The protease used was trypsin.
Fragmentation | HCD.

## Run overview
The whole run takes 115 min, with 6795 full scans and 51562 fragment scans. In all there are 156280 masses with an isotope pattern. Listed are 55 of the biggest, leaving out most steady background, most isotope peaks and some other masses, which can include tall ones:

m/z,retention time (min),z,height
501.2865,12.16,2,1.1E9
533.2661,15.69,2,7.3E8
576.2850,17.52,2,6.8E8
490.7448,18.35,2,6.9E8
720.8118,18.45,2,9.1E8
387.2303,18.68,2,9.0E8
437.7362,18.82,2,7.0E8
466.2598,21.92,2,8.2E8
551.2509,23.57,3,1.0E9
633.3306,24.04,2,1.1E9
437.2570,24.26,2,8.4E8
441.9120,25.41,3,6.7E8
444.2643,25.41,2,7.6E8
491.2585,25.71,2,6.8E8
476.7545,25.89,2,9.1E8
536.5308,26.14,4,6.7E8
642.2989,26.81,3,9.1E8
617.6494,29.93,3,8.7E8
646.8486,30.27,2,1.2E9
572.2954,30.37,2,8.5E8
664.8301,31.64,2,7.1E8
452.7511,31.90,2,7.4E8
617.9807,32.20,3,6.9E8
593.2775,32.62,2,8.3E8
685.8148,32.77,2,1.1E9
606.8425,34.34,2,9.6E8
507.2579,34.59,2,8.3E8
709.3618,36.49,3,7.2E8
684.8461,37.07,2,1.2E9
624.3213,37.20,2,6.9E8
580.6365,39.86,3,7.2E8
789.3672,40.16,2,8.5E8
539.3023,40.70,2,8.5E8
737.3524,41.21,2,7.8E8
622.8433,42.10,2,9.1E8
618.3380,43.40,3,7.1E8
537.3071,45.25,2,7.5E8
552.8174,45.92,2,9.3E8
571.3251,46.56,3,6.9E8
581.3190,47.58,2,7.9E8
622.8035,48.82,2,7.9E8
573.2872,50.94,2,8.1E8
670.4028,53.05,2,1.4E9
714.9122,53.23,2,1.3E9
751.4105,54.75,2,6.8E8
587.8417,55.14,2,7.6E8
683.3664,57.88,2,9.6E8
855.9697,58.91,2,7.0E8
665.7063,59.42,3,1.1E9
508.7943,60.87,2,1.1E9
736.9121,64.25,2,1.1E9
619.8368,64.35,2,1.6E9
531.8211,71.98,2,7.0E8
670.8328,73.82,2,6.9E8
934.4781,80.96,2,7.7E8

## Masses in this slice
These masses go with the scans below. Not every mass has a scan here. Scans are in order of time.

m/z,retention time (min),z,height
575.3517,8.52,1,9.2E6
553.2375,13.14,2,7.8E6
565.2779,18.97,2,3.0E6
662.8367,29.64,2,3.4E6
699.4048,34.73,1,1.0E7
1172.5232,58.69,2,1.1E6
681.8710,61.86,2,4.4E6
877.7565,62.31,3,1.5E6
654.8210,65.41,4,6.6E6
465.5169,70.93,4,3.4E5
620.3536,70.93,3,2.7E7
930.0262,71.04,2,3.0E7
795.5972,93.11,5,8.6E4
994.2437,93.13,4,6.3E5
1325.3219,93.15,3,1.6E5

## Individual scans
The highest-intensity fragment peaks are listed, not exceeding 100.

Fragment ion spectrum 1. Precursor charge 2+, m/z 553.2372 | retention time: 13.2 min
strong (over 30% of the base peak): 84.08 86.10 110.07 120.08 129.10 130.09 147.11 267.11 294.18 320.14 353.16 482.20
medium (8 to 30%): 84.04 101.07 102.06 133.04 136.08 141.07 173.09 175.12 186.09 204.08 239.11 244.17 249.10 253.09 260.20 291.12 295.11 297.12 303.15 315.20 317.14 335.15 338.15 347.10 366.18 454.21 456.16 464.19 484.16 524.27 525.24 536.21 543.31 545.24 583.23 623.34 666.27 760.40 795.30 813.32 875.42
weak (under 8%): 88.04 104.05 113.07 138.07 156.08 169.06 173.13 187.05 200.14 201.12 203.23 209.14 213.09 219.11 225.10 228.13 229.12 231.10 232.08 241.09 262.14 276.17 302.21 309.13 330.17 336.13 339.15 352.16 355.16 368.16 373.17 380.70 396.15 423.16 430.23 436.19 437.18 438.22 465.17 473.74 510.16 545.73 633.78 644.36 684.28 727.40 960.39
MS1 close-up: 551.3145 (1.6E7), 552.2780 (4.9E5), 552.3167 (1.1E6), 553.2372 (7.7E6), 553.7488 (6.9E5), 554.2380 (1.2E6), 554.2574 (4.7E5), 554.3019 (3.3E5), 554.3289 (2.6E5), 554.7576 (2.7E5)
Fragment annotation: none
Putative peptide: no confident match

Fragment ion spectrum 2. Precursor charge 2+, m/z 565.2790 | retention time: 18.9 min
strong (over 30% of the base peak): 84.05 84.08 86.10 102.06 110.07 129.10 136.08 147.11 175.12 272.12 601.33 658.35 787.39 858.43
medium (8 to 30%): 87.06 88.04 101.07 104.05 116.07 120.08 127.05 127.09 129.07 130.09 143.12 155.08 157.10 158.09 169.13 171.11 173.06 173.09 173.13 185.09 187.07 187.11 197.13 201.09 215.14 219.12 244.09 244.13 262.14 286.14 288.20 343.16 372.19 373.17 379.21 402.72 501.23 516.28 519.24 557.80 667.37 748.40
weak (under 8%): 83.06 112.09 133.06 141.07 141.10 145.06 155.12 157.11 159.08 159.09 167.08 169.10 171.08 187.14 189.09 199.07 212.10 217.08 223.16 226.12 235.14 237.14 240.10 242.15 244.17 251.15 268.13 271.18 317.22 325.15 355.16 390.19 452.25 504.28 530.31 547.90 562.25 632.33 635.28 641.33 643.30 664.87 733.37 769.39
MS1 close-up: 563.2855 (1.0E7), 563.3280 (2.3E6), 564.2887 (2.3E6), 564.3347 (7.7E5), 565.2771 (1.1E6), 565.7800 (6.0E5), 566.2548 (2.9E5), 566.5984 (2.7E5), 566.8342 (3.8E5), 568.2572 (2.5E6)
Fragment annotation:
  175.12 y1 +R
  288.20 y2 +I
  504.28 y4 +SE
  601.33 y5 +P
  658.35 y6 +G
  787.39 y7 +E
  858.43 y8 +A
  173.06 b2 +GD
  272.12 b3 +V
  343.16 b4 +A
  157.11 y1-18
  158.09 y1-17
  271.18 y2-17
  641.33 y6-17
  769.39 y7-18
  325.15 b4-18
  145.06 a2
  244.13 a3
  286.14 internal DVA
  355.16 internal AEGP
  84.05 immonium E-18
  86.10 immonium L/I
  88.04 immonium D
  102.06 immonium E
  112.09 immonium R-17
Putative peptide: GDVAEGPSEIR
Confidence: very high

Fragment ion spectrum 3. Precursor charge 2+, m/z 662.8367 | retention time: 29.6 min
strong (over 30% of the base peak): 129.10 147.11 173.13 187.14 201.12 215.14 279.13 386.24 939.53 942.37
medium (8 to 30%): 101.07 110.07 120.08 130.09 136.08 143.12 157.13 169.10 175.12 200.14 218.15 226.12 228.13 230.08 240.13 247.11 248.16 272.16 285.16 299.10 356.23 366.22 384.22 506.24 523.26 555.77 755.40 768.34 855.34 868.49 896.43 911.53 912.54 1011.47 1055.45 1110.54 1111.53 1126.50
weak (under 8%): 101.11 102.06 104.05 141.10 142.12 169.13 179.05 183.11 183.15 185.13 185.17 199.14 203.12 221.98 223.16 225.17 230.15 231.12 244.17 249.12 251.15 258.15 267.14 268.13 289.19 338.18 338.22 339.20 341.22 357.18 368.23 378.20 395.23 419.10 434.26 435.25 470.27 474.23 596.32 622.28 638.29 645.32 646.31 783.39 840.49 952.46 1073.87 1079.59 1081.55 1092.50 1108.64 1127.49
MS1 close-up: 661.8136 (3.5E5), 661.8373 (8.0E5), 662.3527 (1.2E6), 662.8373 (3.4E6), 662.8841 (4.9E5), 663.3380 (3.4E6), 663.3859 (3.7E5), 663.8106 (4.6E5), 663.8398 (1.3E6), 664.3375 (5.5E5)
Fragment annotation:
  147.11 y1 +K
  248.16 y2 +T
  395.23 y3 +F
  768.34 y6 +DEE
  896.43 y7 +K
  1011.47 y8 +D
  506.24 y8^2
  1110.54 y9 +V
  555.77 y9^2
  215.14 b2 +TI
  129.10 y1-18
  130.09 y1-17
  230.15 y2-18
  378.20 y3-17
  1092.50 y9-18
  783.39 b7-18
  187.14 a2
  101.11 immonium K
  102.06 immonium E
  120.08 immonium F
Putative peptide: TIVDKDEEFTK
Confidence: very high

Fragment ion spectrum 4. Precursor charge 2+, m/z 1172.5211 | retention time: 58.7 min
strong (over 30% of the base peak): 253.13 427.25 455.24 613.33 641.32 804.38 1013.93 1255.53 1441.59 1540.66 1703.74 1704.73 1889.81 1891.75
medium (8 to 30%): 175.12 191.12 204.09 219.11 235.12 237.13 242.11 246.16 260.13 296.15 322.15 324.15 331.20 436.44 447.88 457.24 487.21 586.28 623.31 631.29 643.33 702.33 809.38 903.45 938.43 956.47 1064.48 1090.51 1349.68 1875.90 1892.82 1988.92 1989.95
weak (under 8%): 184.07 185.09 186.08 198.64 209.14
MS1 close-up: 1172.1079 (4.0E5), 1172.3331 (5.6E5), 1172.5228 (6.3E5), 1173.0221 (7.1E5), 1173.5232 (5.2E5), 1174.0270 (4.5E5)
Fragment annotation:
  175.12 y1 +R
  246.16 y2 +A
  623.31 y5 +FTE
  809.38 y7 +GE
  938.43 y8 +E
  1255.53 y11 +GME
  1441.59 y13 +GE
  1540.66 y14 +V
  1703.74 y15 +Y
  1889.81 y16 +W
  1013.93 y17^2 +H
  219.11 b2 +AF
  455.24 b4 +VH
  641.32 b5 +W
  804.38 b6 +Y
  903.45 b7 +V
  191.12 a2
  427.25 a4
  613.33 a5
  209.14 internal VH-28
  237.13 internal VH
  296.15 internal HW-28
  324.15 internal HW
  487.21 internal HWY
  586.28 internal VHWY
  1704.73 y15 isotope
Putative peptide: AFVHWYVGEGMEEGEFTEAR
Confidence: very high

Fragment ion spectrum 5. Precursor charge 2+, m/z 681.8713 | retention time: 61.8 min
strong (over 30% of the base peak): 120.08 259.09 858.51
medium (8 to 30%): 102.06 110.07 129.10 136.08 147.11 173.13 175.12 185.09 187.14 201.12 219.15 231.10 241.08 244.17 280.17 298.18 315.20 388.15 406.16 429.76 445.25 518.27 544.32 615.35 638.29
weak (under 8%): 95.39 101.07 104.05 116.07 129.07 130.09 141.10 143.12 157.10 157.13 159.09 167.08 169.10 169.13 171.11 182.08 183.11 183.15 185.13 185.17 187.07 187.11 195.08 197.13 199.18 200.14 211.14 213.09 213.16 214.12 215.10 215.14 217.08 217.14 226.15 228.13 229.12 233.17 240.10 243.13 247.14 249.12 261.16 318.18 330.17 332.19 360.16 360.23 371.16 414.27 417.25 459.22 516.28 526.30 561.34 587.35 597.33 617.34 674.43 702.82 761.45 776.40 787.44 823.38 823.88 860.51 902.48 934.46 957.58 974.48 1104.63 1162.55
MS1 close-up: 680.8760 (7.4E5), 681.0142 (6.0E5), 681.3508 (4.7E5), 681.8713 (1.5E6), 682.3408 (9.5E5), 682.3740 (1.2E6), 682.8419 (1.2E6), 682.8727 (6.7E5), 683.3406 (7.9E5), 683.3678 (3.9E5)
Fragment annotation:
  147.11 y1 +K
  244.17 y2 +P
  315.20 y3 +A
  414.27 y4 +V
  561.34 y5 +F
  674.43 y6 +L
  761.45 y7 +S
  858.51 y8 +P
  429.76 y8^2
  957.58 y9 +V
  1104.63 y10 +F
  617.34 y11^2 +E
  259.09 b2 +EE
  406.16 b3 +F
  129.10 y1-18
  130.09 y1-17
  226.15 y2-18
  298.18 y3-17
  544.32 y5-17
  241.08 b2-18
  388.15 b3-18
  102.06 a1
  231.10 a2
  141.10 internal AP-28
  143.12 internal VA-28
  157.10 internal PS-28
  167.08 internal PS-18
  169.10 internal AP
  169.13 internal VP-28
  171.11 internal VA
  173.13 internal SL-28
  183.11 internal SL-18
  185.09 internal PS
  197.13 internal VP
  201.12 internal SL
  219.15 internal FV-28
  233.17 internal LF-28
  247.14 internal FV
  261.16 internal LF
  318.18 internal FVA
  360.23 internal LFV
  445.25 internal PSLF
  615.35 internal PSLFVA
  120.08 immonium F
Putative peptide: EEFVPSLFVAPK
Confidence: very high

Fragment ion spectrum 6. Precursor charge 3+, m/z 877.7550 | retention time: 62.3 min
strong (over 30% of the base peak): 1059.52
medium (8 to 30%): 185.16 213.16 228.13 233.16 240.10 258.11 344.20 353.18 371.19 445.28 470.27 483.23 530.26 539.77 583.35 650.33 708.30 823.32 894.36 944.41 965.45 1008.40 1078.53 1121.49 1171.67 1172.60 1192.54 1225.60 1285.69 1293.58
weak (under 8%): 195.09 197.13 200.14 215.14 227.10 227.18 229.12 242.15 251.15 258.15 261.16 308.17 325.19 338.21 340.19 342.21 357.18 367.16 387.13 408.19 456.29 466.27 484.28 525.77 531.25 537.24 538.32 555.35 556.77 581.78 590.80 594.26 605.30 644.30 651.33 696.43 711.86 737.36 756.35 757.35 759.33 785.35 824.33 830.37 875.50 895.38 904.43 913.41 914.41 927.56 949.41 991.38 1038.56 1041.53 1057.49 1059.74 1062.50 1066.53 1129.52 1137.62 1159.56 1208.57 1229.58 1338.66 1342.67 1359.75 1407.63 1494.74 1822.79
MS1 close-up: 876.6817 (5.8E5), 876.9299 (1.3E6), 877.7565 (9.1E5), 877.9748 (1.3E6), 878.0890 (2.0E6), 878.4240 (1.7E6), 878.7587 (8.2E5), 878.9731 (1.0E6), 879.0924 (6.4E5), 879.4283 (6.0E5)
Fragment annotation:
  261.16 y2 +NK
  408.19 y3 +M[Oxidation]
  594.26 y5 +GE
  708.30 y6 +N
  823.32 y7 +D
  894.36 y8 +A
  1008.40 y9 +N
  1121.49 y10 +I
  1192.54 y11 +A
  1293.58 y12 +T
  195.09 b2 +GH
  308.17 b3 +L
  537.24 b5 +DN
  650.33 b6 +I
  737.36 b7 +S
  965.45 b9 +NN
  483.23 b9^2
  1078.53 b10 +L
  539.77 b10^2
  1225.60 b11 +F
  1338.66 b12 +L
  344.20 y3-64
  530.26 y5-64
  644.30 y6-64
  759.33 y7-64
  830.37 y8-64
  944.41 y9-64
  991.38 y9-17
  1057.49 y10-64
  1229.58 y12-64
  531.25 b10-17^2
  1208.57 b11-17
  711.86 b13-17^2
Putative peptide: GHLDNISNNLFLTAINADNGEM[Oxidation]NK
Confidence: very high
Apparently also in the isolation window: LVEQLLPEC[Carbamidomethyl]LDGLQK/2 at m/z 877.97, with b2 213.16, y4 445.28, b5 583.35, b6 696.43, y9 1059.52, y10 1172.60, y11 1285.69

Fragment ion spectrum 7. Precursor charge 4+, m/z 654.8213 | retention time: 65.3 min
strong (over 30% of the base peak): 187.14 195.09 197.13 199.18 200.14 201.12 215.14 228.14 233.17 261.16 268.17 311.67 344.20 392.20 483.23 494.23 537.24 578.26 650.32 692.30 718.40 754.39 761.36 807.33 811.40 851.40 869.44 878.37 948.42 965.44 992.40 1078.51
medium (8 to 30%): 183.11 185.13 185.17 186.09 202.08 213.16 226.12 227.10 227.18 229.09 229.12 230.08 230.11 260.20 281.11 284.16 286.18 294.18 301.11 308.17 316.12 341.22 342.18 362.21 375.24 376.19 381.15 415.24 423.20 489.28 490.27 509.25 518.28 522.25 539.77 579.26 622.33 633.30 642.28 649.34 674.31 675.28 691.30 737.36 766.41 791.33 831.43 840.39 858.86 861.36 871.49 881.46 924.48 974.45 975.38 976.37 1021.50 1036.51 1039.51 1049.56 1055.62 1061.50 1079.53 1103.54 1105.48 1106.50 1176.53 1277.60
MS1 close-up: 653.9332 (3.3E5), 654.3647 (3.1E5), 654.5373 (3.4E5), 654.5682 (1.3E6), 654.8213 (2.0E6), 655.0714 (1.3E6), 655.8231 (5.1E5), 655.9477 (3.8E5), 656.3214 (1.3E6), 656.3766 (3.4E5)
Fragment annotation:
  261.16 y2 +NK
  392.20 y3 +M
  578.26 y5 +GE
  692.30 y6 +N
  807.33 y7 +D
  878.37 y8 +A
  992.40 y9 +N
  1105.48 y10 +I
  1176.53 y11 +A
  1277.60 y12 +T
  195.09 b2 +GH
  308.17 b3 +L
  423.20 b4 +D
  537.24 b5 +N
  650.32 b6 +I
  737.36 b7 +S
  851.40 b8 +N
  965.44 b9 +N
  483.23 b9^2
  1078.51 b10 +L
  539.77 b10^2
  869.44 b16^2
  675.28 y6-17
  975.38 y9-17
  974.45 y18-18^2
  633.30 b6-17
  948.42 b9-17
  1061.50 b10-17
  1039.51 b20-17^2
  1103.54 b21-18^2
  509.25 a5
  622.33 a6
  183.11 internal IS-18
  185.13 internal AI
  186.09 internal NA
  187.14 internal LT-28
  197.13 internal LT-18
  200.14 internal NI-28
  201.12 internal IS
  202.08 internal SN
  215.14 internal LT
  228.14 internal NI
  229.09 internal NN
  229.12 internal LD
  230.08 internal DN
  268.17 internal LTA-18
  286.18 internal LTA
  301.11 internal NAD
  316.12 internal SNN
  342.18 internal NNL
  344.20 internal FLT-18
  362.21 internal FLT
Putative peptide: GHLDNISNNLFLTAINADNGEMNK at M+1
Confidence: very high

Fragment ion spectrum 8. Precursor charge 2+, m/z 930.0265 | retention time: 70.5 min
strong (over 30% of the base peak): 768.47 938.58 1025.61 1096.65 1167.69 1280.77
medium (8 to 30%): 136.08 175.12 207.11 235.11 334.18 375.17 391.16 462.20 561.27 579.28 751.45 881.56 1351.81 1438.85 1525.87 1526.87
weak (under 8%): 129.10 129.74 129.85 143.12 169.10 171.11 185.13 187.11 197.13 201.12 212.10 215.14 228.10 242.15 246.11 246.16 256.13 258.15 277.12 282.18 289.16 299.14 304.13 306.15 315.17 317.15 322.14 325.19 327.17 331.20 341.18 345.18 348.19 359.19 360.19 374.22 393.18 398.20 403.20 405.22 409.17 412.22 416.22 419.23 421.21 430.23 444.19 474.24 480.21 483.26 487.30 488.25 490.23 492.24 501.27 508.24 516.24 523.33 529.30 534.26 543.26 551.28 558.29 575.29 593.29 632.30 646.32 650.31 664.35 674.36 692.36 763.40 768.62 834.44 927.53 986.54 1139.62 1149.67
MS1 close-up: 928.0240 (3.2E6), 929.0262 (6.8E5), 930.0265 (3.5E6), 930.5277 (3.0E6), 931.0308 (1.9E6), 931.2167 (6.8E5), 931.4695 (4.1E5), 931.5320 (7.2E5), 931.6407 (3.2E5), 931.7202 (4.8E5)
Fragment annotation:
  175.12 y1 +R
  246.16 y2 +A
  374.22 y3 +Q
  487.30 y4 +L
  768.47 y7 +PAL
  881.56 y8 +I
  938.58 y9 +G
  1025.61 y10 +S
  1096.65 y11 +A
  1167.69 y12 +A
  1280.77 y13 +I
  1351.81 y14 +A
  1438.85 y15 +S
  1525.87 y16 +S
  235.11 b2 +YA
  334.18 b3 +V
  421.21 b4 +S
  508.24 b5 +S
  579.28 b6 +A
  692.36 b7 +I
  763.40 b8 +A
  834.44 b9 +A
  751.45 y7-17
  1149.67 y12-18
  403.20 b4-18
  490.23 b5-18
  561.27 b6-18
  674.36 b7-18
  207.11 a2
  551.28 a6
  143.12 internal AV-28
  169.10 internal PA
  171.11 internal AV
  185.13 internal AI
  187.11 internal VS
  228.10 internal SSA-18
  242.15 internal LQ
  246.11 internal SSA
  258.15 internal AVS
  282.18 internal IPA
  345.18 internal AVSS
  359.19 internal SSAI
  523.33 internal PALLQ
  136.08 immonium Y
  1526.87 y16 isotope
Putative peptide: YAVSSAIAASGIPALLQAR
Confidence: very high

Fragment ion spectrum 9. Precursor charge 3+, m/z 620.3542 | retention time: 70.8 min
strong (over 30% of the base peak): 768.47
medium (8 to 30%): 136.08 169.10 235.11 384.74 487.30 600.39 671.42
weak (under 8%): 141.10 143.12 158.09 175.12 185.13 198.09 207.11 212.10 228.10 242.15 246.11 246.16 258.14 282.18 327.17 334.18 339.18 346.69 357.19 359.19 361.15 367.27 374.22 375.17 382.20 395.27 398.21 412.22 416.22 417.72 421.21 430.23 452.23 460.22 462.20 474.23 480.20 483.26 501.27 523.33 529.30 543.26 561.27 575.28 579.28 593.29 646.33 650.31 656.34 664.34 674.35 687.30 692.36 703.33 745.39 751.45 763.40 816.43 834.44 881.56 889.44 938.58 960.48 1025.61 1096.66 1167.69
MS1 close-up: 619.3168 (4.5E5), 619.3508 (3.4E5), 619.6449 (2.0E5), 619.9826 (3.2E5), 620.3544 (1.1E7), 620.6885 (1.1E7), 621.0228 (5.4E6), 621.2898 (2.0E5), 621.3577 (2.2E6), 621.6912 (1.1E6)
Same neutral mass as scan 8, in a different charge state and at about the same time. Shared peaks include that scan's y3, y4, y7, y8, y9, y10, y11 and y12.
Fragment annotation:
  175.12 y1 +R
  246.16 y2 +A
  374.22 y3 +Q
  487.30 y4 +L
  600.39 y5 +L
  671.42 y6 +A
  768.47 y7 +P
  384.74 y7^2
  881.56 y8 +I
  938.58 y9 +G
  1025.61 y10 +S
  1096.66 y11 +A
  1167.69 y12 +A
  235.11 b2 +YA
  334.18 b3 +V
  421.21 b4 +S
  579.28 b6 +SA
  692.36 b7 +I
  763.40 b8 +A
  834.44 b9 +A
  158.09 y1-17
  357.19 y3-17
  751.45 y7-17
  561.27 b6-18
  674.35 b7-18
  745.39 b8-18
  816.43 b9-18
  960.48 b11-18
  207.11 a2
  141.10 internal PA-28
  169.10 internal PA
  185.13 internal AI
  228.10 internal SSA-18
  242.15 internal LQ
  246.11 internal SSA
  258.14 internal AVS
  282.18 internal IPA
  359.19 internal SSAI
  395.27 internal IPAL
  136.08 immonium Y
Putative peptide: YAVSSAIAASGIPALLQAR
Confidence: very high

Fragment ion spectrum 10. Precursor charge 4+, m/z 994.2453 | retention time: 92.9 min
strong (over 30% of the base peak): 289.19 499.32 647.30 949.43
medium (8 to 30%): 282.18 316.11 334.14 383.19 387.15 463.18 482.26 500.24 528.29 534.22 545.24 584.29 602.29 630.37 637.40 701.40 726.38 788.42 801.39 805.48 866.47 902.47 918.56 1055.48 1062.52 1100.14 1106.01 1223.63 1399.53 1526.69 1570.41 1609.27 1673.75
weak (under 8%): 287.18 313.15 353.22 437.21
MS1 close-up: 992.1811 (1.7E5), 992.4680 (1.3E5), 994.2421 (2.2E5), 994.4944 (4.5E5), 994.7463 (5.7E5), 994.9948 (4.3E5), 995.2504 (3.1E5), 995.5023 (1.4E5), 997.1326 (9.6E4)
Fragment annotation:
  289.19 y3 +AAK
  499.32 y5 +PI
  630.37 y6 +M
  701.40 y7 +A
  902.47 y9 +NS
  1062.52 y10 +C[Carbamidomethyl]
  949.43 y17^2
  500.24 b5
  647.30 b6 +F
  801.39 b8 +PG
  282.18 internal PIA
  313.15 internal TPN
  316.11 internal EDA
  334.14 internal DAF
  353.22 internal PIAA
  383.19 internal PGLD
  437.21 internal PNPQ
  463.18 internal EDAF
  482.26 internal PGLDV
  545.24 internal PQFGD
Putative peptide: AIEDAFPGLDVPLLLAETPNPQFGDYQC[Carbamidomethyl]NSAMPIAAK
Confidence: high

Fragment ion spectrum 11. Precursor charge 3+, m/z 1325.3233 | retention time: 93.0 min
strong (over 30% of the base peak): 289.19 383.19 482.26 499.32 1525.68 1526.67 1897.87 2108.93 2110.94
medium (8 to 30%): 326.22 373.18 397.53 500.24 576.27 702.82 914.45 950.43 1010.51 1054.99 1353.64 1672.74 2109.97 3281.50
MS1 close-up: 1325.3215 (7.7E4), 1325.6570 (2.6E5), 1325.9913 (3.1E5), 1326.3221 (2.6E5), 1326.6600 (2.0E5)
Same neutral mass as scan 10, at another charge and at about the same time. Shared peaks include scan 10's b5, y3 and y5.
Fragment annotation:
  289.19 y3 +AAK
  499.32 y5 +PI
  1353.64 y12
  1525.68 y14 +GD
  1672.74 y15 +F
  1897.87 y17 +PQ
  2108.93 y19 +PN
  1054.99 y19^2
  500.24 b5
  914.45 b9
  373.18 internal PQF
  383.19 internal PGLD
  482.26 internal PGLDV
  1526.67 y14 isotope
Putative peptide: AIEDAFPGLDVPLLLAETPNPQFGDYQC[Carbamidomethyl]NSAMPIAAK
Confidence: high

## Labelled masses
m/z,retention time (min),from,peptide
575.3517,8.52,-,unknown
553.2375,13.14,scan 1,unknown
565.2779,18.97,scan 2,GDVAEGPSEIR
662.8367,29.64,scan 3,TIVDKDEEFTK
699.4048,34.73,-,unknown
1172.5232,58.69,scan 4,AFVHWYVGEGMEEGEFTEAR
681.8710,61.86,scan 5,EEFVPSLFVAPK
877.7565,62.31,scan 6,GHLDNISNNLFLTAINADNGEM[Oxidation]NK
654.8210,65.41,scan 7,GHLDNISNNLFLTAINADNGEMNK at M+1
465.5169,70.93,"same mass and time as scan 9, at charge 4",YAVSSAIAASGIPALLQAR
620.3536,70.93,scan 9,YAVSSAIAASGIPALLQAR
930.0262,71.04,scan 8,YAVSSAIAASGIPALLQAR
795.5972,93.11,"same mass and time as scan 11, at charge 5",AIEDAFPGLDVPLLLAETPNPQFGDYQC[Carbamidomethyl]NSAMPIAAK
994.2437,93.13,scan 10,AIEDAFPGLDVPLLLAETPNPQFGDYQC[Carbamidomethyl]NSAMPIAAK
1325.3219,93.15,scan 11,AIEDAFPGLDVPLLLAETPNPQFGDYQC[Carbamidomethyl]NSAMPIAAK